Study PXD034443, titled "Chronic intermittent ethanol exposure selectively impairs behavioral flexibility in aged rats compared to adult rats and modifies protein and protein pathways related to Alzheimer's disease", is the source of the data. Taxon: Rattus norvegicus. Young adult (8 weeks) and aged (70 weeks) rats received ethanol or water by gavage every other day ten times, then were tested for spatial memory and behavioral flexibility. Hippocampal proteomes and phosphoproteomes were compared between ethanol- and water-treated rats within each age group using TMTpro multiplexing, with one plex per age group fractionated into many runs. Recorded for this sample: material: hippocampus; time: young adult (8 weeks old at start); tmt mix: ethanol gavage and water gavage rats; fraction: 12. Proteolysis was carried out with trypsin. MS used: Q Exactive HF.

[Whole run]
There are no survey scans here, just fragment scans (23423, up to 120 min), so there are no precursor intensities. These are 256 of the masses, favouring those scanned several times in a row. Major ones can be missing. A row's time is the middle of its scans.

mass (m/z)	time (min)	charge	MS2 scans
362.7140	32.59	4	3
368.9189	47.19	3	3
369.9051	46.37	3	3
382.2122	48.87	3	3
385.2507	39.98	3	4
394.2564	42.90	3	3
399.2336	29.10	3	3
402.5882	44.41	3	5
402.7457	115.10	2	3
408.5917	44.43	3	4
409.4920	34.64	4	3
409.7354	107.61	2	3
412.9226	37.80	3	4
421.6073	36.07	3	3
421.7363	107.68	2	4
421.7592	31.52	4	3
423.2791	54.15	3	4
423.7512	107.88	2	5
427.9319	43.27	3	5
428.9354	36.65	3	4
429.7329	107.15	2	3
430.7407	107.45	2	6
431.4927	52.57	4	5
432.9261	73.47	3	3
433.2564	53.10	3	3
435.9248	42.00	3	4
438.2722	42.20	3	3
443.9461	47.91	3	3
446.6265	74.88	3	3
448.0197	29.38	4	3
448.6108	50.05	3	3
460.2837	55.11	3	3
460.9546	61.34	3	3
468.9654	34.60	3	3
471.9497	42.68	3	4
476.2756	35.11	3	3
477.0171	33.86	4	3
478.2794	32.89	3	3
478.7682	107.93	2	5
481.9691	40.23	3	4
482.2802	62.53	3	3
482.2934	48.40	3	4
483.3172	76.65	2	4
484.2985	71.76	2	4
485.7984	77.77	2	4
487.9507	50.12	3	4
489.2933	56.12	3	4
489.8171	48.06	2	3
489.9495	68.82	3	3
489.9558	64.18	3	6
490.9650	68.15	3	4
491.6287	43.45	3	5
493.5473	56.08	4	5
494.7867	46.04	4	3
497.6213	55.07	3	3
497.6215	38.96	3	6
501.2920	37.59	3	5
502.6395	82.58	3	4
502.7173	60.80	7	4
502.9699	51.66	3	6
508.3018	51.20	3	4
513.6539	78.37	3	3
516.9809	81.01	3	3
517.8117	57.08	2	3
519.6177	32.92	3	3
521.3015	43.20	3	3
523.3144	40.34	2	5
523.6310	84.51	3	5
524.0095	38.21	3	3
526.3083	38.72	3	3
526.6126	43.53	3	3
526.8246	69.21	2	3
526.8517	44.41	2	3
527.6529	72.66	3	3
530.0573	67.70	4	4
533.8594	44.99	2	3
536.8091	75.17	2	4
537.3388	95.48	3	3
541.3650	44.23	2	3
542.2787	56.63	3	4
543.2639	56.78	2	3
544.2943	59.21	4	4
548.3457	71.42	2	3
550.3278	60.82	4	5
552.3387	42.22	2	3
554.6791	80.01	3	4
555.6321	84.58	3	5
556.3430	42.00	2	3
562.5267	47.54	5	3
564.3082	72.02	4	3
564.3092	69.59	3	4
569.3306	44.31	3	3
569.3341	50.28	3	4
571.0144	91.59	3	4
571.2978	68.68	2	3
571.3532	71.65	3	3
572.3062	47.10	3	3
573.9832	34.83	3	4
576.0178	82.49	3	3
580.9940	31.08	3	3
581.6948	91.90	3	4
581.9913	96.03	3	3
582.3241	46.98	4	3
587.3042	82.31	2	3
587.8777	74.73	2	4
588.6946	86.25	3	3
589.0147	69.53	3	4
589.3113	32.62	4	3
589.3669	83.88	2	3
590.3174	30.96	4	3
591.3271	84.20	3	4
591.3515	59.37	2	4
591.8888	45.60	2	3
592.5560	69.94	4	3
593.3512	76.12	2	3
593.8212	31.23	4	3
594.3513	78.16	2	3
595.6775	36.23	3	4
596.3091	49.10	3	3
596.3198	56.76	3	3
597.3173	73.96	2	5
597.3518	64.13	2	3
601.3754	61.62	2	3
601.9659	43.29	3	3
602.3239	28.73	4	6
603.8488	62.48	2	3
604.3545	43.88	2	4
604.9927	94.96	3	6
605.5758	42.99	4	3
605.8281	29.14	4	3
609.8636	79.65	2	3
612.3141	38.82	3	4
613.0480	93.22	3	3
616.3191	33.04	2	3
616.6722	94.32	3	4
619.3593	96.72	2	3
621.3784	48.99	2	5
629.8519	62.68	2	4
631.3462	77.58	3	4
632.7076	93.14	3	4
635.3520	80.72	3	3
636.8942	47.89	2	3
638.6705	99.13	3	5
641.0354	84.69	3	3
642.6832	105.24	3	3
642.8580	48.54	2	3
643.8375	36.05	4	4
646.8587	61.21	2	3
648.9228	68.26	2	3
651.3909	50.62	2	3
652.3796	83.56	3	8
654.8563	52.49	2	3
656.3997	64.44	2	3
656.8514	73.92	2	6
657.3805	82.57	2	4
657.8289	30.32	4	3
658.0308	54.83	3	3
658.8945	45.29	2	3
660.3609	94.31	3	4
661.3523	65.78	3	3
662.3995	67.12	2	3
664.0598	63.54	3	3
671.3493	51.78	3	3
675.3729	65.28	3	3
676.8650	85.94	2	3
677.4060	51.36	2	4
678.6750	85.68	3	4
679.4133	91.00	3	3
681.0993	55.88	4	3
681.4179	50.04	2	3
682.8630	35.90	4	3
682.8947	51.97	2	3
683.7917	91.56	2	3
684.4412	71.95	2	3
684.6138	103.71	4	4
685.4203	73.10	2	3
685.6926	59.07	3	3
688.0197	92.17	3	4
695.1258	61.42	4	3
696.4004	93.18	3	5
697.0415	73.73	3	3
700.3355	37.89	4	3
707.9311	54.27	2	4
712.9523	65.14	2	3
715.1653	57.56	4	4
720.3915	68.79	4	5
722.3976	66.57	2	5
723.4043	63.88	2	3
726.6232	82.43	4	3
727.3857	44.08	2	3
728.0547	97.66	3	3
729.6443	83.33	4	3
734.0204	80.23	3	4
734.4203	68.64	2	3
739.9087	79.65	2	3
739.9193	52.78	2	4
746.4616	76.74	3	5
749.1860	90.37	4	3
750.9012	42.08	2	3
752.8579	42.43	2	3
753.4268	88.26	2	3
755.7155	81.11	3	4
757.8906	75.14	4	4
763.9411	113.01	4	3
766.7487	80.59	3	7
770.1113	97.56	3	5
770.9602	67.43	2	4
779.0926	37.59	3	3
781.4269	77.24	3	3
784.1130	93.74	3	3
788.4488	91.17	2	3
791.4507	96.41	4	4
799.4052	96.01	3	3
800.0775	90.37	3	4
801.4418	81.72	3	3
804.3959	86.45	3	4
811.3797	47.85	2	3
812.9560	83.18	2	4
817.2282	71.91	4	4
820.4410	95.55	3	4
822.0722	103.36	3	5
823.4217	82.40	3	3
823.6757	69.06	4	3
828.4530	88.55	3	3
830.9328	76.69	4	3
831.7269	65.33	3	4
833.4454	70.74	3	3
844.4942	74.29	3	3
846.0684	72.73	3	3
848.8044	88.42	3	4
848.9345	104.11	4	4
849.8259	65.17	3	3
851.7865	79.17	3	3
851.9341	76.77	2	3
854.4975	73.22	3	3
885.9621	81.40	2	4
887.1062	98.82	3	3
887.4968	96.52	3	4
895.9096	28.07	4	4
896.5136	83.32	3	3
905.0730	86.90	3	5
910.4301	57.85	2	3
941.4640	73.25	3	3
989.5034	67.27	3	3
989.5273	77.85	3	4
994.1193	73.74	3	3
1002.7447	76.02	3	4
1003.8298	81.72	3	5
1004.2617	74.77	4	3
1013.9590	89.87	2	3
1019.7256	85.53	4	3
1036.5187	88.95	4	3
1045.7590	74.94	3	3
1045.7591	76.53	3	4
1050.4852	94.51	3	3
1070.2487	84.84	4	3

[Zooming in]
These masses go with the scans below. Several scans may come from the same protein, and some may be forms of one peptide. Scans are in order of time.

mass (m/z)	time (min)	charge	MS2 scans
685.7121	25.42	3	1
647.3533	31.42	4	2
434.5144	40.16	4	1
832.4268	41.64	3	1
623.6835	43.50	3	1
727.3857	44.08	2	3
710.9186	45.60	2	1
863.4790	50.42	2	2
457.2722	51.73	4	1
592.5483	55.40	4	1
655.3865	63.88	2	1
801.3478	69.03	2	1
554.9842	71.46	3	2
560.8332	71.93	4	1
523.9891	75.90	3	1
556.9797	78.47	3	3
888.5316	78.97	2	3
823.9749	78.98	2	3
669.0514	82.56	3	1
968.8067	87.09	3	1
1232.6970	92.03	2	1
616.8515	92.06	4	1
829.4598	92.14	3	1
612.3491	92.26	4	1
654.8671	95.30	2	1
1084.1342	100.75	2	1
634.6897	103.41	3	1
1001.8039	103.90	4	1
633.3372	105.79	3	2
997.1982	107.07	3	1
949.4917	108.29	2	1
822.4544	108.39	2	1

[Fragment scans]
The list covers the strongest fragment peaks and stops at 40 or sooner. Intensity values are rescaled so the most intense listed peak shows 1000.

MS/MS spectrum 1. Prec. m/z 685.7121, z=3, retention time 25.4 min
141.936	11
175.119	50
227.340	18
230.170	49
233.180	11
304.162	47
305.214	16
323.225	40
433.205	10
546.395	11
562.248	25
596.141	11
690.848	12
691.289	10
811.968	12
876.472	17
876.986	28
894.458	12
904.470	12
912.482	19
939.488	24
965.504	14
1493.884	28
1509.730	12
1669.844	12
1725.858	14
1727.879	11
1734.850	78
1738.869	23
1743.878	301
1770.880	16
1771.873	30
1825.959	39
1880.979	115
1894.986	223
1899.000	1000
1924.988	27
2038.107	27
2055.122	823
Peptide: LK(tmtpro)EEQK(tmtpro)EEEER 90%
Protein: DDRGK domain-containing protein 1 (Ddrgk1, D3ZAS9)
Peak assignments: 175.119 = y1+; 304.162 = y2+; 305.214 = intact tag; 433.205 = y3+; 546.395 = b2+; 562.248 = y4+; 690.848 = y8++; 691.289 = y5+; 811.968 = b8++; 1493.884 = b7+; 1509.730 = y9+; 2055.122 = parent+

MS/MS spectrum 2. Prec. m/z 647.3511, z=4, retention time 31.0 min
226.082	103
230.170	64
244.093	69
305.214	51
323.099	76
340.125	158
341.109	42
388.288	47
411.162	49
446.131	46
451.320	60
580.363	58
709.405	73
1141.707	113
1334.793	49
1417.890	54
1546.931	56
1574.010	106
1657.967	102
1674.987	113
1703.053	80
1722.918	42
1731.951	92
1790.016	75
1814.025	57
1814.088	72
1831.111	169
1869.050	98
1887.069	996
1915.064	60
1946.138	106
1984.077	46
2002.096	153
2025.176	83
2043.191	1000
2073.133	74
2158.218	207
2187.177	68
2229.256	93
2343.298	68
Peptide: ENNADPDQEK(tmtpro)K(tmtpro)EEK(tmtpro) 99%
Protein: Kinesin family member 21A (Kif21a, D4A1V5)
Peak assignments: 226.082 = b2-H2O+; 244.093 = b2+; 305.214 = intact tag; 340.125 = b3-H2O+; 341.109 = b3-NH3+; 411.162 = b4-H2O+; 451.320 = y1+; 580.363 = y2+; 709.405 = y3+; 1141.707 = y4+; 1334.793 = internal PDQEK(tmtpro)K(tmtpro); 1574.010 = y5+; 1703.053 = y6+; 1814.088 = y7-NH3+; 1831.111 = y7+; 1946.138 = y8+; 2025.176 = y9-H2O+; 2043.191 = y9+; 2158.218 = y10+; 2229.256 = y11+; 2343.298 = y12+

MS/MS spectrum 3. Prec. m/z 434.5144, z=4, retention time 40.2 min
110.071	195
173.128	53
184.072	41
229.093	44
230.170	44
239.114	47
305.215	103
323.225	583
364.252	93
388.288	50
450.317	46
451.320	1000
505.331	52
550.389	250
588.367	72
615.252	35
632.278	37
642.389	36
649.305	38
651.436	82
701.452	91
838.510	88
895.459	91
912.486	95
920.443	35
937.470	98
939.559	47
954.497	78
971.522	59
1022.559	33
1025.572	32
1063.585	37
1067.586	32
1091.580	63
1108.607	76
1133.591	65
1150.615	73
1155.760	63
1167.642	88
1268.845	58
Peptide: (tmtpro)-NNTHLSITVK(tmtpro) 90%
Protein: Rap guanine nucleotide exchange factor 2 (Rapgef2, F1M386)
Peak assignments: 110.071 = H immonium; 239.114 = internal TH; 305.215 = intact tag; 451.320 = y1+; 550.389 = y2+; 651.436 = y3+; 954.497 = b6-NH3+; 971.522 = b6+; 1067.586 = b7-NH3+; 1167.642 = b8-H2O+

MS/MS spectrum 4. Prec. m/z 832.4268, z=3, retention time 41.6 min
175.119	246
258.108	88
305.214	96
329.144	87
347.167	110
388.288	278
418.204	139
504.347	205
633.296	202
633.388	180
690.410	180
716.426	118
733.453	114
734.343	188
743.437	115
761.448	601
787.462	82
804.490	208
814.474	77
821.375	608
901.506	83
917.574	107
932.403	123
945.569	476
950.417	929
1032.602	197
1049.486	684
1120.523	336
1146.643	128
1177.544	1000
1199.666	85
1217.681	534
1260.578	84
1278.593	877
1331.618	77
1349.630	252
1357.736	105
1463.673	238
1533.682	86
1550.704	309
Peptide: K(tmtpro)AEGAALSNATGAVESTSQAGDR 99%
Protein: Protein kinase C and casein kinase substrate in neurons protein 1 (Pacsin1, Q9Z0W5)
Peak assignments: 175.119 = y1+; 258.108 = internal AEG; 305.214 = intact tag; 329.144 = internal AEGA; 347.167 = y3+; 418.204 = y4+; 504.347 = b2+; 633.296 = y6+; 633.388 = b3+; 690.410 = b4+; 733.453 = a5+; 734.343 = y7+; 743.437 = b5-H2O+; 761.448 = b5+; 814.474 = b6-H2O+; 821.375 = y8+; 917.574 = a7+; 932.403 = y9-H2O+; 945.569 = b7+; 950.417 = y9+; 1032.602 = b8+; 1049.486 = y10+; 1120.523 = y11+; 1146.643 = b9+; 1177.544 = y12+; 1199.666 = b10-H2O+; 1217.681 = b10+; 1260.578 = y13-H2O+; 1278.593 = y13+; 1331.618 = y14-H2O+; 1349.630 = y14+; 1357.736 = b12-H2O+; 1463.673 = y15+; 1533.682 = y16-NH3+; 1550.704 = y16+

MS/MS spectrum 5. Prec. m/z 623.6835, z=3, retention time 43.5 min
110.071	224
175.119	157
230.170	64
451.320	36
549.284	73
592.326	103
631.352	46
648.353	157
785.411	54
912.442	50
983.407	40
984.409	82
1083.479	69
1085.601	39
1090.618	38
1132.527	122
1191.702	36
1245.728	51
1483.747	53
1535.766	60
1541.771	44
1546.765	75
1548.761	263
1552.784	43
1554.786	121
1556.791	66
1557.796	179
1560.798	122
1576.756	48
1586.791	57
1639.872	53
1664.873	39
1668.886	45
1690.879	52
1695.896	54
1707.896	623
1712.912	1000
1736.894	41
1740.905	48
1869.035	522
Peptide: not identified

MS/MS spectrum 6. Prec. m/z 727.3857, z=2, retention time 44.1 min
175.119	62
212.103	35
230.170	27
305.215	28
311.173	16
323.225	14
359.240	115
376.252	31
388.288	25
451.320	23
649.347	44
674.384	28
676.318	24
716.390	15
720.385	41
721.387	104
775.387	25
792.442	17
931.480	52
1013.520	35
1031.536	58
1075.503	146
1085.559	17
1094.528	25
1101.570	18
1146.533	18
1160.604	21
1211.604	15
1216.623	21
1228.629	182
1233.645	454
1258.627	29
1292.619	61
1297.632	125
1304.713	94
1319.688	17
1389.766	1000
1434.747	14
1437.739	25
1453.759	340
Peptide: (tmtpro)-AM(ox)QETVDALR 90%
Protein: Kinesin family member 21A (Kif21a, D4A1V5)
Peak assignments: 175.119 = y1+; 305.215 = intact tag; 359.240 = y3+; 376.252 = b1+; 674.384 = y6+; 716.390 = b4-CH4SO+; 931.480 = y8+; 1031.536 = b7-CH4SO+; 1453.759 = parent+

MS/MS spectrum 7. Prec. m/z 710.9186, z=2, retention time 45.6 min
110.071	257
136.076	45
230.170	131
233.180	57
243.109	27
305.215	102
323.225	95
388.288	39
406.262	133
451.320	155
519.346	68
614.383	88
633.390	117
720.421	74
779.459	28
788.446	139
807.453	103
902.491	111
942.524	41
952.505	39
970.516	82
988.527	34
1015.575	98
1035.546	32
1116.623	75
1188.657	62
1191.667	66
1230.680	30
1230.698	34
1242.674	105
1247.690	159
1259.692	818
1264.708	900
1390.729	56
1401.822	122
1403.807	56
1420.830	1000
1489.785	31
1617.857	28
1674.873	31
Peptide: (tmtpro)-TLNSSYK(tmtpro) 99%
Protein: NADH-ubiquinone oxidoreductase chain 5 (Mt-nd5, P11661)
Peak assignments: 136.076 = Y immonium; 305.215 = intact tag; 406.262 = b1+; 451.320 = y1+; 519.346 = b2+; 614.383 = y2+; 633.390 = b3+; 720.421 = b4+; 779.459 = a5+; 788.446 = y4+; 807.453 = b5+; 902.491 = y5+; 942.524 = a6+; 952.505 = b6-H2O+; 970.516 = b6+; 1015.575 = y6+; 1420.830 = parent+

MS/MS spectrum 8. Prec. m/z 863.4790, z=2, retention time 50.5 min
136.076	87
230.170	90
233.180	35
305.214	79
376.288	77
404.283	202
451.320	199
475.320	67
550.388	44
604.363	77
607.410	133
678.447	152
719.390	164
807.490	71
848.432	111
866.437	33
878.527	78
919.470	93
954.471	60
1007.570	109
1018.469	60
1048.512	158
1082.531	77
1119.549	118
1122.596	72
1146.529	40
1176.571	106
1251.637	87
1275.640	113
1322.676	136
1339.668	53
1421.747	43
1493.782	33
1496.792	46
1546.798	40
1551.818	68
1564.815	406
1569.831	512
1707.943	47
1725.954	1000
Peptide: (tmtpro)-VAEDEAEAGVK(tmtpro) 99%
Protein: Amino acid transporter heavy chain SLC3A2 (Slc3a2, Q794F9)
Peak assignments: 305.214 = intact tag; 376.288 = a1+; 404.283 = b1+; 451.320 = y1+; 475.320 = b2+; 550.388 = y2+; 604.363 = b3+; 607.410 = y3+; 678.447 = y4+; 719.390 = b4+; 807.490 = y5+; 848.432 = b5+; 878.527 = y6+; 919.470 = b6+; 1007.570 = y7+; 1048.512 = b7+; 1119.549 = b8+; 1122.596 = y8+; 1176.571 = b9+; 1251.637 = y9+; 1275.640 = b10+; 1322.676 = y10+; 1725.954 = parent+

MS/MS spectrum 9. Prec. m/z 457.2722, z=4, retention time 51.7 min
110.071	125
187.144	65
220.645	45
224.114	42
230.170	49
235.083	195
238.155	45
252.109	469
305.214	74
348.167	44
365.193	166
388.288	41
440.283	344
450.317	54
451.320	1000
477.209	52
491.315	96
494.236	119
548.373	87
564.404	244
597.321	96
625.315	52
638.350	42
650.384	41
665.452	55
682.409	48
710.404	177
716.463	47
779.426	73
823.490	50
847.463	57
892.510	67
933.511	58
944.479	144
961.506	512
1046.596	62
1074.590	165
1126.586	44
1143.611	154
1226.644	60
Peptide: (tmtpro)-NHLEYLSTLK(tmtpro) 99%
Protein: Amino acid transporter heavy chain SLC3A2 (Slc3a2, Q794F9)
Peak assignments: 110.071 = H immonium; 305.214 = intact tag; 451.320 = y1+; 564.404 = y2+; 665.452 = y3+; 933.511 = a5+; 944.479 = b5-NH3+; 961.506 = b5+; 1046.596 = a6+; 1074.590 = b6+; 1143.611 = b7-H2O+

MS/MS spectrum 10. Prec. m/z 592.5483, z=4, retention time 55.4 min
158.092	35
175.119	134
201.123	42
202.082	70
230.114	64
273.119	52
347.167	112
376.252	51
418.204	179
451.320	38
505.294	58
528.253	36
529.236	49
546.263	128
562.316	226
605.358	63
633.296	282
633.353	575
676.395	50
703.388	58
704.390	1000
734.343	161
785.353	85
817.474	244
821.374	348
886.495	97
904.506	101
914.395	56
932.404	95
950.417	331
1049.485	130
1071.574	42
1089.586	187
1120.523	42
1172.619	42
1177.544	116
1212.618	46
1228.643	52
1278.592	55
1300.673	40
Against scan 4, the neutral mass is about 128.09 Da lighter. The peaks in common include that scan's y6+, y7+, y8+, y9+, y10+, y11+, y12+ and y13+. Shifted by that mass: scan 4's b2+ to 376.252 (b1+ here), b3+ to 505.294 (b2+ here), b4+ to 562.316 (b3+ here), b5+ to 633.353 (b4+ here), b7+ to 817.474 (b6+ here).
Peptide: (tmtpro)-AEGAALSNATGAVESTSQAGDR 99%
Protein: Protein kinase C and casein kinase substrate in neurons protein 1 (Pacsin1, Q9Z0W5)
Peak assignments: 158.092 = y1-NH3+; 175.119 = y1+; 201.123 = internal LS; 202.082 = internal SN; 230.114 = internal ATG; 273.119 = y2-NH3+; 347.167 = y3+; 376.252 = b1+; 418.204 = y4+; 505.294 = b2+; 528.253 = y5-H2O+; 529.236 = y5-NH3+; 546.263 = y5+; 562.316 = b3+; 605.358 = a4+; 633.296 = y6+; 633.353 = b4+; 676.395 = a5+; 704.390 = b5+; 734.343 = y7+; 817.474 = b6+; 821.374 = y8+; 886.495 = b7-H2O+; 904.506 = b7+; 932.404 = y9-H2O+; 950.417 = y9+; 1049.485 = y10+; 1071.574 = b9-H2O+; 1089.586 = b9+; 1120.523 = y11+; 1172.619 = b10-H2O+; 1177.544 = y12+; 1278.592 = y13+; 1300.673 = b12-H2O+

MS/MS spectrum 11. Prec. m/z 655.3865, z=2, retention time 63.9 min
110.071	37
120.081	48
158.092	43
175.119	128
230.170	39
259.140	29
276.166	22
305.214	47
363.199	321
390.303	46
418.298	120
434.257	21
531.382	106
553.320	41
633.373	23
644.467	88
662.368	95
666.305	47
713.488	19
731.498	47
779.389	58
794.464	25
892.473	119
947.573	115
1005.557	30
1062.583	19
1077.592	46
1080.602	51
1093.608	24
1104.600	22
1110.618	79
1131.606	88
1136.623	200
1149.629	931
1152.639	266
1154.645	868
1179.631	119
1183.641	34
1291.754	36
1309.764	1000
Peptide: (tmtpro)-LLLSTDSTR 99%
Protein: Amino acid transporter heavy chain SLC3A2 (Slc3a2, Q794F9)
Peak assignments: 158.092 = y1-NH3+; 175.119 = y1+; 259.140 = y2-NH3+; 276.166 = y2+; 305.214 = intact tag; 363.199 = y3+; 390.303 = a1+; 418.298 = b1+; 531.382 = b2+; 644.467 = b3+; 666.305 = y6+; 713.488 = b4-H2O+; 731.498 = b4+; 779.389 = y7+; 892.473 = y8+; 947.573 = b6+; 1309.764 = parent+

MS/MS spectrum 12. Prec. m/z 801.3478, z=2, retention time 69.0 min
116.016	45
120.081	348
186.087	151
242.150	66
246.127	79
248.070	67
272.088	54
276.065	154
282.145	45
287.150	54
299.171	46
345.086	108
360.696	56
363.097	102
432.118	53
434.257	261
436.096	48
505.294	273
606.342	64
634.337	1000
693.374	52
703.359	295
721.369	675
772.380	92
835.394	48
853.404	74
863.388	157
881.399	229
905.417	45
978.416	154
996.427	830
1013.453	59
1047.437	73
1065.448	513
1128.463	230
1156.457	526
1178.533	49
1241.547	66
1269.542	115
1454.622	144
Peptide: none found

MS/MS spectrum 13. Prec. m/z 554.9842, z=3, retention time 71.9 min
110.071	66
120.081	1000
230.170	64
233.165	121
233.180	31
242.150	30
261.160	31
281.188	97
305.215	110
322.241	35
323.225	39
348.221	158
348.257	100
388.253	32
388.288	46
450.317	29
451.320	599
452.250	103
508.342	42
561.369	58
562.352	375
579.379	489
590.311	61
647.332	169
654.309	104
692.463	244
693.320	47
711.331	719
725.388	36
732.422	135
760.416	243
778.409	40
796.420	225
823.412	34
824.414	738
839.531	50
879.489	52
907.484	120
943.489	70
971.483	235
Peptide: (tmtpro)-M(ox)SDGLFLQK(tmtpro) 99%
Protein: Isocitrate dehydrogenase [NAD] subunit alpha, mitochondrial (Idh3a, Q99NA5)
Peak assignments: 120.081 = F immonium; 233.165 = internal LF-CO; 242.150 = internal LQ; 261.160 = internal LF; 305.215 = intact tag; 451.320 = y1+; 452.250 = b1+; 561.369 = y2-H2O+; 562.352 = y2-NH3+; 579.379 = y2+; 590.311 = b3-CH4SO+; 647.332 = b4-CH4SO+; 654.309 = b3+; 692.463 = y3+; 693.320 = b4-H2O+; 711.331 = b4+; 760.416 = b5-CH4SO+; 796.420 = a5+; 824.414 = b5+; 839.531 = y4+; 907.484 = b6-CH4SO+; 943.489 = a6+; 971.483 = b6+

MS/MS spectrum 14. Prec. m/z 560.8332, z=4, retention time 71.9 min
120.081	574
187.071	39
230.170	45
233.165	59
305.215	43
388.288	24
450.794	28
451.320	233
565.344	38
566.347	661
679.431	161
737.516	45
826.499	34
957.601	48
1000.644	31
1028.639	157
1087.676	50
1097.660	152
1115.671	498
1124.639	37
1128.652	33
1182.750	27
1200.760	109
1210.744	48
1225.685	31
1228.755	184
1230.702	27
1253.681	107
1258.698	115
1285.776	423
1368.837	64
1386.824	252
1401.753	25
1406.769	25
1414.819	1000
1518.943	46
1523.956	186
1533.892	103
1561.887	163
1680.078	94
Peptide: (tmtpro)-K(tmtpro)YGASIGEFIDK(tmtpro) 99%
Protein: ATP synthase peripheral stalk subunit b, mitochondrial (Atp5pb, P19511)
Peak assignments: 120.081 = F immonium; 187.071 = internal GE; 305.215 = intact tag; 450.794 = b2++; 451.320 = y1+; 566.347 = y2+; 679.431 = y3+; 737.516 = b1+; 826.499 = y4+; 957.601 = b3+; 1000.644 = a4+; 1028.639 = b4+; 1087.676 = a5+; 1097.660 = b5-H2O+; 1115.671 = b5+; 1200.760 = a6+; 1210.744 = b6-H2O+; 1228.755 = b6+; 1285.776 = b7+; 1386.824 = a8+; 1414.819 = b8+; 1533.892 = a9+; 1561.887 = b9+

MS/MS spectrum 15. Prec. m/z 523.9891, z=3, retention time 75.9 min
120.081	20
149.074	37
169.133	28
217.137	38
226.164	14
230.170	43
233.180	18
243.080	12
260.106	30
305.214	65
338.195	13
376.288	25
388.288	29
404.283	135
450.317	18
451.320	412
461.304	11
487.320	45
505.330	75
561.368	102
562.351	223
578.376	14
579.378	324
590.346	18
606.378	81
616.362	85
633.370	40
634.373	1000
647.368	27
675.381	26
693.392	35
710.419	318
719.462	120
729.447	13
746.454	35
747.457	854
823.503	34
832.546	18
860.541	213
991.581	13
Peptide: (tmtpro)-VTEIIMQK(tmtpro) 99%
Protein: Kinesin family member 21A (Kif21a, D4A1V5)
Peak assignments: 226.164 = y1++; 260.106 = internal MQ; 305.214 = intact tag; 376.288 = a1+; 404.283 = b1+; 451.320 = y1+; 487.320 = b2-H2O+; 505.330 = b2+; 561.368 = y2-H2O+; 562.351 = y2-NH3+; 579.378 = y2+; 606.378 = a3+; 616.362 = b3-H2O+; 634.373 = b3+; 693.392 = y3-NH3+; 710.419 = y3+; 719.462 = a4+; 729.447 = b4-H2O+; 747.457 = b4+; 823.503 = y4+; 832.546 = a5+; 860.541 = b5+; 991.581 = b6+

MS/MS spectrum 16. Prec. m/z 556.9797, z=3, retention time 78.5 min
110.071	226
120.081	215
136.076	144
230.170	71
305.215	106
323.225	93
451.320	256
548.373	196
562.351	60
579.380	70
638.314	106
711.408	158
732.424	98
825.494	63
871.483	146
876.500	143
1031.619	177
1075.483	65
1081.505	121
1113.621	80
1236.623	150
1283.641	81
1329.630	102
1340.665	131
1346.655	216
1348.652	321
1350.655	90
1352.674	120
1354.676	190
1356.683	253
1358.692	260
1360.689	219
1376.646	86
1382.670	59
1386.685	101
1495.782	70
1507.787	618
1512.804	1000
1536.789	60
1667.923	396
Peptide: unidentified

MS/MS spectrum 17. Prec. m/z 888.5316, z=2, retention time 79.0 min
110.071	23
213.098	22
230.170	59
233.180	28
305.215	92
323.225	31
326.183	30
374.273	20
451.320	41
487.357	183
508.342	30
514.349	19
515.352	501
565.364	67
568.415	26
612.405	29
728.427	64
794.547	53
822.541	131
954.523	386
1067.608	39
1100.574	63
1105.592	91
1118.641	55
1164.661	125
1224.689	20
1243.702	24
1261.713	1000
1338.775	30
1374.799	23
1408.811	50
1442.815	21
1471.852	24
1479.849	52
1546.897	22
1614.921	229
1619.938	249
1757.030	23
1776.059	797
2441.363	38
Peptide: (tmtpro)-PLPPLPEYGGK(tmtpro) 99%
Protein: ATP synthase peripheral stalk subunit b, mitochondrial (Atp5pb, P19511)
Peak assignments: 305.215 = intact tag; 374.273 = a1+; 451.320 = y1+; 487.357 = a2+; 508.342 = y2+; 515.352 = b2+; 565.364 = y3+; 612.405 = b3+; 728.427 = y4+; 794.547 = a5+; 822.541 = b5+; 954.523 = y6+; 1067.608 = y7+; 1164.661 = y8+; 1243.702 = y9-H2O+; 1261.713 = y9+; 1374.799 = y10+; 1776.059 = parent+

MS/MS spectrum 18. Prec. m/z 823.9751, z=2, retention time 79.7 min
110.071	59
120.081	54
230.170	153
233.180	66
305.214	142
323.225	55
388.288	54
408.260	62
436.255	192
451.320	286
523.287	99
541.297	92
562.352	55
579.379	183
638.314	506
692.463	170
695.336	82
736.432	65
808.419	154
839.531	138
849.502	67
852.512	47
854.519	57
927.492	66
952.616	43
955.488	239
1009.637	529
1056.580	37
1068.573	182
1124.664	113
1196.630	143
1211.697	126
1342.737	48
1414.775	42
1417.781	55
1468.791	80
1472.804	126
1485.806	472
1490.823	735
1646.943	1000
Compared with scan 13, the neutral mass is about 16.00 Da lighter. Shared peaks include scan 13's y1+, y2+, y3+ and y4+. Moved by the same mass: scan 13's b1+ to 436.255, b3+ to 638.314, b4+ to 695.336, b5+ to 808.419, b6+ to 955.488.
Peptide: (tmtpro)-MSDGLFLQK(tmtpro) 99%
Protein: Isocitrate dehydrogenase [NAD] subunit alpha, mitochondrial (Idh3a, Q99NA5)
Peak assignments: 120.081 = F immonium; 305.214 = intact tag; 408.260 = a1+; 436.255 = b1+; 451.320 = y1+; 523.287 = b2+; 562.352 = y2-NH3+; 579.379 = y2+; 638.314 = b3+; 692.463 = y3+; 695.336 = b4+; 808.419 = b5+; 839.531 = y4+; 927.492 = a6+; 952.616 = y5+; 955.488 = b6+; 1009.637 = y6+; 1068.573 = b7+; 1124.664 = y7+; 1196.630 = b8+; 1211.697 = y8+; 1646.943 = parent+

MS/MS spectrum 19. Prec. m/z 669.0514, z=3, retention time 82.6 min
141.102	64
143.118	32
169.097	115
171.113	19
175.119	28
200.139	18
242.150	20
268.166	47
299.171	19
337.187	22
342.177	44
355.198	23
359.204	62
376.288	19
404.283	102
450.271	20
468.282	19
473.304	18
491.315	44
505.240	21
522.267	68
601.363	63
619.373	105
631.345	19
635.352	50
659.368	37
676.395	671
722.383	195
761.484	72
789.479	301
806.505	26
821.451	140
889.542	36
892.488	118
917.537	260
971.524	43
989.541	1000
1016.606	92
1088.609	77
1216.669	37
Peptide: (tmtpro)-VSQGLQVPAVSLYPSR 99%
Protein: Rap guanine nucleotide exchange factor 2 (Rapgef2, F1M386)
Peak assignments: 141.102 = internal PA-CO; 143.118 = internal GL-CO; 169.097 = internal PA; 171.113 = internal GL; 175.119 = y1+; 242.150 = internal LQ; 268.166 = internal VPA; 299.171 = internal QGL; 342.177 = y3-NH3+; 355.198 = internal PAVS; 359.204 = y3+; 376.288 = a1+; 404.283 = b1+; 468.282 = internal PAVSL; 473.304 = b2-H2O+; 491.315 = b2+; 505.240 = y4-NH3+; 522.267 = y4+; 601.363 = b3-H2O+; 619.373 = b3+; 631.345 = internal PAVSLY; 635.352 = y5+; 659.368 = b4-NH3+; 676.395 = b4+; 722.383 = y6+; 761.484 = a5+; 789.479 = b5+; 821.451 = y7+; 889.542 = a6+; 892.488 = y8+; 917.537 = b6+; 971.524 = y9-H2O+; 989.541 = y9+; 1016.606 = b7+; 1088.609 = y10+; 1216.669 = y11+

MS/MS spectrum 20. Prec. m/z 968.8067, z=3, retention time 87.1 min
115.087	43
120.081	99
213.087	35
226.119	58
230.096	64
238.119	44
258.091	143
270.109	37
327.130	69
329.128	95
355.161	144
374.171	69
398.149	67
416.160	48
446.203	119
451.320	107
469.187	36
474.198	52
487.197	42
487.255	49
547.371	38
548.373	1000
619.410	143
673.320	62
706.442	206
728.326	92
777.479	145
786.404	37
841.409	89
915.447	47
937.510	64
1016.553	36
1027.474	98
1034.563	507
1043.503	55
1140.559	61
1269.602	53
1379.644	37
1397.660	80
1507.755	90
Peptide: none found

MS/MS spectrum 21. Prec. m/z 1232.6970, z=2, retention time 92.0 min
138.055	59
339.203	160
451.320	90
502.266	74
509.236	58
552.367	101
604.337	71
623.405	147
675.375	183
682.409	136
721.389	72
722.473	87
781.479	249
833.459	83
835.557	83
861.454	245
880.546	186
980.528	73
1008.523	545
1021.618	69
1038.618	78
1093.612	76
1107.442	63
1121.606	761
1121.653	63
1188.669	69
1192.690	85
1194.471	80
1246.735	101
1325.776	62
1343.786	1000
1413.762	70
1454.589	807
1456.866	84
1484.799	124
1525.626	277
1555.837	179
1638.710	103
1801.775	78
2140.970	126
Peptide: (tmtpro)-GQNAWFLPPQADIVATK(tmtpro) 99%
Protein: Amino acid transporter heavy chain SLC3A2 (Slc3a2, Q794F9)
Peak assignments: 451.320 = y1+; 509.236 = internal PPQAD; 552.367 = y2+; 604.337 = b3+; 623.405 = y3+; 675.375 = b4+; 722.473 = y4+; 833.459 = a5+; 835.557 = y5+; 861.454 = b5+; 980.528 = a6+; 1008.523 = b6+; 1021.618 = y7+; 1093.612 = a7+; 1121.606 = b7+; 1246.735 = y9+; 1325.776 = y10-H2O+; 1343.786 = y10+; 1456.866 = y11+
Likely co-fragmented peptide: (tmtpro)-YTIVVSATASDAAPLQYLAPYSGC(cam)SMGEYFR/3 at m/z 1231.60, with 682.409 = b3+; 781.479 = b4+; 880.546 = b5+; 1038.618 = b7+

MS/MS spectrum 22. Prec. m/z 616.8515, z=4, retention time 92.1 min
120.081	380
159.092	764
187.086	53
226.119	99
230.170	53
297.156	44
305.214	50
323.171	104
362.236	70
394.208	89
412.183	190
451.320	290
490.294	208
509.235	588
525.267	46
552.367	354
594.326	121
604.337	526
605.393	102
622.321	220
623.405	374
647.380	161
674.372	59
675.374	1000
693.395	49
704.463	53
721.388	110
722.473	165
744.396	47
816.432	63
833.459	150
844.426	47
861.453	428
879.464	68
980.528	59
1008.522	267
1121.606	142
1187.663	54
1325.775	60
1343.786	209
The same neutral mass as scan 21, at another charge and at about the same time. The peaks in common include scan 21's b5+, b6+, b7+, y1+, y2+, y3+, y4+ and y10+.
Peptide: (tmtpro)-GQNAWFLPPQADIVATK(tmtpro) 99%
Protein: Amino acid transporter heavy chain SLC3A2 (Slc3a2, Q794F9)
Peak assignments: 120.081 = F immonium; 159.092 = W immonium; 226.119 = internal PQ; 297.156 = internal PQA; 305.214 = intact tag; 323.171 = internal PPQ; 362.236 = b1+; 394.208 = internal PPQA; 412.183 = internal PQAD; 451.320 = y1+; 490.294 = b2+; 509.235 = internal PPQAD; 525.267 = internal PQADI; 552.367 = y2+; 604.337 = b3+; 605.393 = y3-H2O+; 622.321 = internal PPQADI; 623.405 = y3+; 647.380 = a4+; 675.374 = b4+; 704.463 = y4-H2O+; 722.473 = y4+; 833.459 = a5+; 844.426 = b5-NH3+; 861.453 = b5+; 980.528 = a6+; 1008.522 = b6+; 1121.606 = b7+; 1325.775 = y10-H2O+; 1343.786 = y10+

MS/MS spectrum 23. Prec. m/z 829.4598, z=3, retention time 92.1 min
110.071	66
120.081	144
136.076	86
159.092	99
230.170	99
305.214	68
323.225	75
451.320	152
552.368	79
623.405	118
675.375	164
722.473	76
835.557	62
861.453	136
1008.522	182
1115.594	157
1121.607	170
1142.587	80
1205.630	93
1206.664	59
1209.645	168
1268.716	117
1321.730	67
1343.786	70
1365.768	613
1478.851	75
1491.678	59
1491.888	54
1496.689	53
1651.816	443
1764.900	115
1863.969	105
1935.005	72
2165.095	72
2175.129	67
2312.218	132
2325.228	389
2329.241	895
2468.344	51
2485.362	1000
Compared with scan 21, this peptide measures about 21.98 Da heavier. The peaks in common include scan 21's b5+, b6+, b7+, y1+, y2+, y3+, y4+ and y5+. Moved by the same mass: that scan's y9+ to 1268.716, y10+ to 1365.768, y11+ to 1478.851.
Peptide: (tmtpro)-GQNAWFLPPQADIVATK(tmtpro) and a sodium ion in place of a proton (+21.982 Da), position not fixed by the fragments 90%
Protein: Amino acid transporter heavy chain SLC3A2 (Slc3a2, Q794F9)
Peak assignments: 120.081 = F immonium; 159.092 = W immonium; 305.214 = intact tag; 451.320 = y1+; 552.368 = y2+; 623.405 = y3+; 675.375 = b4+; 722.473 = y4+; 835.557 = y5+; 861.453 = b5+; 1008.522 = b6+; 1121.607 = b7+; 1268.716 = y9+; 1365.768 = y10+; 1478.851 = y11+; 1651.816 = b12+; 1764.900 = b13+; 1863.969 = b14+; 1935.005 = b15+

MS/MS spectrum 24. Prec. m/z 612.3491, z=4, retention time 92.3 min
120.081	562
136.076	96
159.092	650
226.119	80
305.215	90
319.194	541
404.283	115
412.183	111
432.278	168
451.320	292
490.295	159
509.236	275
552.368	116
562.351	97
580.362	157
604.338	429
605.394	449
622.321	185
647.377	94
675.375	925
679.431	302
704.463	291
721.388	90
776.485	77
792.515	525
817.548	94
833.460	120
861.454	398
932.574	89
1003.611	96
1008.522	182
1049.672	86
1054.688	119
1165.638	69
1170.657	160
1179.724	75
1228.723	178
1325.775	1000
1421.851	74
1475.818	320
Compared with scan 22, the neutral mass is about 18.01 Da lighter. Shared peaks include scan 22's b2+, b3+, b4+, b5+, b6+ and y1+. Shifted by that mass: that scan's y3+ to 605.394, y4+ to 704.463, y10+ to 1325.775.
Peptide: (tmtpro)-GQNAWFLPPQADIVAT(-h2o)K(tmtpro) 65%
Protein: Amino acid transporter heavy chain SLC3A2 (Slc3a2, Q794F9), if the peptide is right
Peak assignments: 120.081 = F immonium; 159.092 = W immonium; 226.119 = internal PQ; 305.215 = intact tag; 412.183 = internal PQAD; 451.320 = y1+; 490.295 = b2+; 509.236 = internal PPQAD; 604.338 = b3+; 605.394 = y3+; 622.321 = internal PPQADI; 647.377 = a4+; 675.375 = b4+; 704.463 = y4+; 817.548 = y5+; 833.460 = a5+; 861.454 = b5+; 932.574 = y6+; 1003.611 = y7+; 1008.522 = b6+; 1228.723 = y9+; 1325.775 = y10+

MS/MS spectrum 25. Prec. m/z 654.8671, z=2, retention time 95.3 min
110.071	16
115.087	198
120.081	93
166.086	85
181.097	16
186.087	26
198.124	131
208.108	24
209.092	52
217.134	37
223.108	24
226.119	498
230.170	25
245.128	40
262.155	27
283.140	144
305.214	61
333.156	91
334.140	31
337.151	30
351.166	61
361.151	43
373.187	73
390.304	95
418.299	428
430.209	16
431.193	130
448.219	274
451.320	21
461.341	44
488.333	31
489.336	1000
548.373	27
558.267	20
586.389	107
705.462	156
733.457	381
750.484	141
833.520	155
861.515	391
Peptide: (tmtpro)-LAPFQPQGF 99%
Protein: Rap guanine nucleotide exchange factor 2 (Rapgef2, F1M386)
Peak assignments: 120.081 = F immonium; 166.086 = y1+; 186.087 = internal QG; 198.124 = internal QP-CO; 217.134 = internal PF-CO; 223.108 = y2+; 226.119 = internal QP; 245.128 = internal PF; 283.140 = internal PQG; 305.214 = intact tag; 333.156 = y3-H2O+; 334.140 = y3-NH3+; 351.166 = y3+; 373.187 = internal PFQ; 390.304 = a1+; 418.299 = b1+; 430.209 = y4-H2O+; 431.193 = y4-NH3+; 448.219 = y4+; 461.341 = a2+; 489.336 = b2+; 586.389 = b3+; 705.462 = a4+; 733.457 = b4+; 833.520 = a5+; 861.515 = b5+

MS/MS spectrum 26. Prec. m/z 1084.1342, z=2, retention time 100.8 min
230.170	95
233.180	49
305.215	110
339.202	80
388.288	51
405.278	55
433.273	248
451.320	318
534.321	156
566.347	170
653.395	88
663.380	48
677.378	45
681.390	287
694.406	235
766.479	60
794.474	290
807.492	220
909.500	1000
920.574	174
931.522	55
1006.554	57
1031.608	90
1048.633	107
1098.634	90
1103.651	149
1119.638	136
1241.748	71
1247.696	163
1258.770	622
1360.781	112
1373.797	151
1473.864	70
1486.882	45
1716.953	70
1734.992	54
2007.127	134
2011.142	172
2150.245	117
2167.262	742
Peptide: (tmtpro)-QTFIDPLQLLQDK(tmtpro) 99%
Protein: Endophilin-A3 (Sh3gl3, O35180)
Peak assignments: 305.215 = intact tag; 339.202 = internal PLQ; 405.278 = a1+; 433.273 = b1+; 451.320 = y1+; 534.321 = b2+; 566.347 = y2+; 653.395 = a3+; 663.380 = b3-H2O+; 677.378 = y3-NH3+; 681.390 = b3+; 694.406 = y3+; 766.479 = a4+; 794.474 = b4+; 807.492 = y4+; 909.500 = b5+; 920.574 = y5+; 1006.554 = b6+; 1031.608 = y6-NH3+; 1048.633 = y6+; 1119.638 = b7+; 1241.748 = y8-NH3+; 1247.696 = b8+; 1258.770 = y8+; 1360.781 = b9+; 1373.797 = y9+; 1473.864 = b10+; 1486.882 = y10+; 1716.953 = b12+; 1734.992 = y12+; 2167.262 = parent+

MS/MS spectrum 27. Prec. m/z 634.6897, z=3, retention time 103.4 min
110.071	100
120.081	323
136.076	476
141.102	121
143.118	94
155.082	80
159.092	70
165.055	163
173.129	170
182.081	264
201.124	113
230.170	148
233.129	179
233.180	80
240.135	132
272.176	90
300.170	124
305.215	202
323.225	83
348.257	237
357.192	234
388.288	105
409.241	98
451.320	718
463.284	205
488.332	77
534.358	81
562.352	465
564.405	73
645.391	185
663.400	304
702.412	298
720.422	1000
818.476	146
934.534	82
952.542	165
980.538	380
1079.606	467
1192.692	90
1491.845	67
Peptide: (tmtpro)-TGVTGPYVLGTGLSLY 99%
Protein: ATP synthase peripheral stalk subunit b, mitochondrial (Atp5pb, P19511)
Peak assignments: 136.076 = Y immonium; 155.082 = internal GP; 173.129 = internal VT-CO; 182.081 = y1+; 201.124 = internal VT; 305.215 = intact tag; 463.284 = b2+; 534.358 = a3+; 562.352 = b3+; 645.391 = b4-H2O+; 663.400 = b4+; 702.412 = b5-H2O+; 720.422 = b5+; 952.542 = a7+; 980.538 = b7+; 1079.606 = b8+; 1192.692 = b9+

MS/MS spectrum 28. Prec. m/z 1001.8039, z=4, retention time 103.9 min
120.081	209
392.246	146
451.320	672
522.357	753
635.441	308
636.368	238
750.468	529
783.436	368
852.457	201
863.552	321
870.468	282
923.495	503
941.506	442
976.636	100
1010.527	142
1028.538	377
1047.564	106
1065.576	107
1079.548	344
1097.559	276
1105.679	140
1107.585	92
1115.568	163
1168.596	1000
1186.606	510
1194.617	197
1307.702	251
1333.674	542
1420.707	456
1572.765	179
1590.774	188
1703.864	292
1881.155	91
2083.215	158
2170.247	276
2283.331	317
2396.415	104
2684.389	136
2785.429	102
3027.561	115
Peptide: (tmtpro)-SPFFSASSAFSSTILSSDK(tmtpro)ETIEIIDLAK(tmtpro) 99%
Protein: Kinesin family member 21A (Kif21a, D4A1V5)
Peak assignments: 120.081 = F immonium; 392.246 = b1+; 451.320 = y1+; 522.357 = y2+; 635.441 = y3+; 636.368 = b3+; 750.468 = y4+; 783.436 = b4+; 852.457 = b5-H2O+; 863.552 = y5+; 870.468 = b5+; 923.495 = b6-H2O+; 941.506 = b6+; 976.636 = y6+; 1010.527 = b7-H2O+; 1028.538 = b7+; 1097.559 = b8-H2O+; 1105.679 = y7+; 1115.568 = b8+; 1168.596 = b9-H2O+; 1186.606 = b9+; 1333.674 = b10+; 1420.707 = b11+; 1590.774 = b13-H2O+; 1703.864 = b14-H2O+; 1881.155 = y11+; 2083.215 = y13+; 2170.247 = y14+; 2283.331 = y15+; 2396.415 = y16+

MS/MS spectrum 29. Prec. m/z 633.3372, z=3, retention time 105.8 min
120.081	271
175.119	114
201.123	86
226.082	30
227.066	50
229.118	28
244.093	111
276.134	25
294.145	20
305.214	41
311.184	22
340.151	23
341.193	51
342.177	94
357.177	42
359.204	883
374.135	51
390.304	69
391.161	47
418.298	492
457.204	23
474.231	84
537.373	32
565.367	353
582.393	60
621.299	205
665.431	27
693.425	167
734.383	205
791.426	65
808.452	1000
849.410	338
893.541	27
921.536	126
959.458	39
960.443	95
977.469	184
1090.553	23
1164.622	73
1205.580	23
Peptide: (tmtpro)-LFQDLQDLFDPSR 99%
Protein: Rap guanine nucleotide exchange factor 2 (Rapgef2, F1M386)
Peak assignments: 120.081 = F immonium; 175.119 = y1+; 201.123 = internal DL-CO; 229.118 = internal DL; 244.093 = internal QD; 276.134 = internal FQ; 305.214 = intact tag; 341.193 = y3-H2O+; 342.177 = y3-NH3+; 357.177 = internal QDL; 359.204 = y3+; 390.304 = a1+; 391.161 = internal FQD; 418.298 = b1+; 457.204 = y4-NH3+; 474.231 = y4+; 537.373 = a2+; 565.367 = b2+; 621.299 = y5+; 665.431 = a3+; 693.425 = b3+; 734.383 = y6+; 791.426 = b4-NH3+; 808.452 = b4+; 849.410 = y7+; 893.541 = a5+; 921.536 = b5+; 959.458 = y8-H2O+; 960.443 = y8-NH3+; 977.469 = y8+; 1090.553 = y9+; 1164.622 = b7+; 1205.580 = y10+

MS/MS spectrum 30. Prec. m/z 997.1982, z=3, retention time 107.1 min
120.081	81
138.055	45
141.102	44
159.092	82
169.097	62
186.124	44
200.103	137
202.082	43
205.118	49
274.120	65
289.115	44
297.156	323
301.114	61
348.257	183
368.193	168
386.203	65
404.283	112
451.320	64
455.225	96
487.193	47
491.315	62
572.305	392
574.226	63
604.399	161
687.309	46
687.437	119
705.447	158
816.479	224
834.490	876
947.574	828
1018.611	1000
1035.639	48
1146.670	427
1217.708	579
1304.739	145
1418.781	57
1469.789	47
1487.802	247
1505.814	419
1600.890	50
Peptide: (tmtpro)-VSITELAQASNSLISWGQDLPAQASV 99%
Protein: DDRGK domain-containing protein 1 (Ddrgk1, D3ZAS9)
Peak assignments: 141.102 = internal PA-CO; 159.092 = W immonium; 169.097 = internal PA; 200.103 = internal AQ; 202.082 = internal SN; 205.118 = y2+; 274.120 = internal SW; 289.115 = internal SNS; 297.156 = internal PAQ; 301.114 = internal GQD; 368.193 = internal PAQA; 386.203 = y4-H2O+; 404.283 = b1+; 455.225 = internal PAQAS; 487.193 = internal WGQD; 491.315 = b2+; 572.305 = y6+; 604.399 = b3+; 687.437 = b4-H2O+; 705.447 = b4+; 816.479 = b5-H2O+; 834.490 = b5+; 947.574 = b6+; 1018.611 = b7+; 1146.670 = b8+; 1217.708 = b9+; 1304.739 = b10+; 1418.781 = b11+; 1487.802 = b12-H2O+; 1505.814 = b12+; 1600.890 = b13-H2O+

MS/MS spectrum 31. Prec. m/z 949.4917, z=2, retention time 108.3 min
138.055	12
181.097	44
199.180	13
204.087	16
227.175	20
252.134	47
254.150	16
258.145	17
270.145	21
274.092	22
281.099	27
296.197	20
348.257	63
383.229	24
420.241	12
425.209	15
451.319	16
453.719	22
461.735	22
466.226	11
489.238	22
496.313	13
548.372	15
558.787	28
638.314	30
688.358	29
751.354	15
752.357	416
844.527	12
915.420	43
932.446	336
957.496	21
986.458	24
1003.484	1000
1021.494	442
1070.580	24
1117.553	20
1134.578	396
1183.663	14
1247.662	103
Peptide: (tmtpro)-DM(ox)ANPTALLLSAVMM 99%
Protein: Isocitrate dehydrogenase [NAD] subunit alpha, mitochondrial (Idh3a, Q99NA5)
Peak assignments: 199.180 = internal LL-CO; 227.175 = internal LL; 252.134 = internal PTA-H2O; 258.145 = internal SAV; 270.145 = internal PTA; 281.099 = y2+; 383.229 = internal PTAL; 420.241 = b1+; 496.313 = internal PTALL; 638.314 = b3+; 688.358 = b4-CH4SO+; 752.357 = b4+; 932.446 = b6-H2O+; 957.496 = b7-CH4SO+; 1003.484 = b7-H2O+; 1021.494 = b7+; 1070.580 = b8-CH4SO+; 1117.553 = b8-NH3+; 1134.578 = b8+; 1183.663 = b9-CH4SO+; 1247.662 = b9+

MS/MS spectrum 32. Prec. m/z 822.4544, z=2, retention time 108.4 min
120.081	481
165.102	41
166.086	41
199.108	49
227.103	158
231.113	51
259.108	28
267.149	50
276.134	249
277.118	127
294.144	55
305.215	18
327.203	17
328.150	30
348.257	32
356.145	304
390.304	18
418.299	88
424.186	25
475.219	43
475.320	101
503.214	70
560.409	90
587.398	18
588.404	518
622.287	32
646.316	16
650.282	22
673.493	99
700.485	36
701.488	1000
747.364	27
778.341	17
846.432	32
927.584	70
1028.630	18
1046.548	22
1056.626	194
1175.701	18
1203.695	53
Peptide: (tmtpro)-LGLIPEEFFQF 99%
Protein: ATP synthase peripheral stalk subunit b, mitochondrial (Atp5pb, P19511)
Peak assignments: 120.081 = F immonium; 166.086 = y1+; 199.108 = internal PE-CO; 227.103 = internal PE; 276.134 = y2-H2O+; 277.118 = y2-NH3+; 294.144 = y2+; 305.215 = intact tag; 356.145 = internal PEE; 390.304 = a1+; 418.299 = b1+; 424.186 = y3-NH3+; 475.320 = b2+; 503.214 = internal PEEF; 560.409 = a3+; 588.404 = b3+; 650.282 = internal PEEFF; 673.493 = a4+; 701.488 = b4+; 778.341 = internal PEEFFQ; 927.584 = b6+; 1028.630 = a7+; 1056.626 = b7+; 1175.701 = a8+; 1203.695 = b8+

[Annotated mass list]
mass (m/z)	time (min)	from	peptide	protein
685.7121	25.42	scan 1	LK(tmtpro)EEQK(tmtpro)EEEER	Ddrgk1
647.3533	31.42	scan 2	ENNADPDQEK(tmtpro)K(tmtpro)EEK(tmtpro)	Kif21a
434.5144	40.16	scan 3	(tmtpro)-NNTHLSITVK(tmtpro)	Rapgef2
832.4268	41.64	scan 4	K(tmtpro)AEGAALSNATGAVESTSQAGDR	Pacsin1
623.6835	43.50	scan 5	unknown	-
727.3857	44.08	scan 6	(tmtpro)-AM(ox)QETVDALR	Kif21a
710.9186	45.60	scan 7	(tmtpro)-TLNSSYK(tmtpro)	Mt-nd5
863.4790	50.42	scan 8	(tmtpro)-VAEDEAEAGVK(tmtpro)	Slc3a2
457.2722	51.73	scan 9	(tmtpro)-NHLEYLSTLK(tmtpro)	Slc3a2
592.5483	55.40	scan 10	(tmtpro)-AEGAALSNATGAVESTSQAGDR	Pacsin1
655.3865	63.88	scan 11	(tmtpro)-LLLSTDSTR	Slc3a2
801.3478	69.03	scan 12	unknown	-
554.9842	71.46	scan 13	(tmtpro)-M(ox)SDGLFLQK(tmtpro)	Idh3a
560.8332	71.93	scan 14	(tmtpro)-K(tmtpro)YGASIGEFIDK(tmtpro)	Atp5pb
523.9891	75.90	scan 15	(tmtpro)-VTEIIMQK(tmtpro)	Kif21a
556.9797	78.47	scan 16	unknown	-
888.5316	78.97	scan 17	(tmtpro)-PLPPLPEYGGK(tmtpro)	Atp5pb
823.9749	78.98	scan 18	(tmtpro)-MSDGLFLQK(tmtpro)	Idh3a
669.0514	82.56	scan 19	(tmtpro)-VSQGLQVPAVSLYPSR	Rapgef2
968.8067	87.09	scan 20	unknown	-
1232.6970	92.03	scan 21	(tmtpro)-GQNAWFLPPQADIVATK(tmtpro)	Slc3a2
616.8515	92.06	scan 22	(tmtpro)-GQNAWFLPPQADIVATK(tmtpro)	Slc3a2
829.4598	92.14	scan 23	(tmtpro)-GQNAWFLPPQADIVATK(tmtpro) and a sodium ion in place of a proton (+21.982 Da), position not fixed by the fragments	Slc3a2
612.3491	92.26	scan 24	(tmtpro)-GQNAWFLPPQADIVAT(-h2o)K(tmtpro) (uncertain)	Slc3a2, if the peptide is right
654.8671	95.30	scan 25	(tmtpro)-LAPFQPQGF	Rapgef2
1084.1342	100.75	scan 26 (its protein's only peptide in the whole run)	(tmtpro)-QTFIDPLQLLQDK(tmtpro)	Sh3gl3 (rests on one peptide)
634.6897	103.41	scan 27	(tmtpro)-TGVTGPYVLGTGLSLY	Atp5pb
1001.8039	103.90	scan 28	(tmtpro)-SPFFSASSAFSSTILSSDK(tmtpro)ETIEIIDLAK(tmtpro)	Kif21a
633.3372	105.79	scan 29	(tmtpro)-LFQDLQDLFDPSR	Rapgef2
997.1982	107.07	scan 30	(tmtpro)-VSITELAQASNSLISWGQDLPAQASV	Ddrgk1
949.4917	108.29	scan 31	(tmtpro)-DM(ox)ANPTALLLSAVMM	Idh3a
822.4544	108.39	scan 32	(tmtpro)-LGLIPEEFFQF	Atp5pb

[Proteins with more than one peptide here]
- Scans 1 and 30: 2 peptides of DDRGK domain-containing protein 1 (Ddrgk1, D3ZAS9). These scans cover residues 190-200 and 314-339 of its 339 residues.
- Scans 2, 6, 15 and 28: 4 peptides of Kinesin family member 21A (Kif21a, D4A1V5). These scans cover residues 441-450, 514-542, 576-589 and 932-939 of its 1616 residues.
- Scans 3, 19, 25 and 29: 4 peptides of Rap guanine nucleotide exchange factor 2 (Rapgef2, F1M386). These scans cover residues 455-464, 836-848, 1049-1064 and 1474-1482 of its 1496 residues.
- Scans 4 and 10: 2 peptides of Protein kinase C and casein kinase substrate in neurons protein 1 (Pacsin1, Q9Z0W5). These scans cover residues 319-341 of its 441 residues.
- Scans 8, 9, 11, 21, 22 and 23: 4 peptides of Amino acid transporter heavy chain SLC3A2 (Slc3a2, Q794F9). These scans cover residues 43-53, 139-148, 207-223 and 489-497 of its 527 residues. Scan 24 may belong here too.
- Scans 13, 18 and 31: 2 peptides of Isocitrate dehydrogenase [NAD] subunit alpha, mitochondrial (Idh3a, Q99NA5). These scans cover residues 206-214 and 300-314 of its 366 residues.
- Scans 14, 17, 27 and 32: 4 peptides of ATP synthase peripheral stalk subunit b, mitochondrial (Atp5pb, P19511). These scans cover residues 43-53, 56-66, 71-86 and 115-126 of its 256 residues.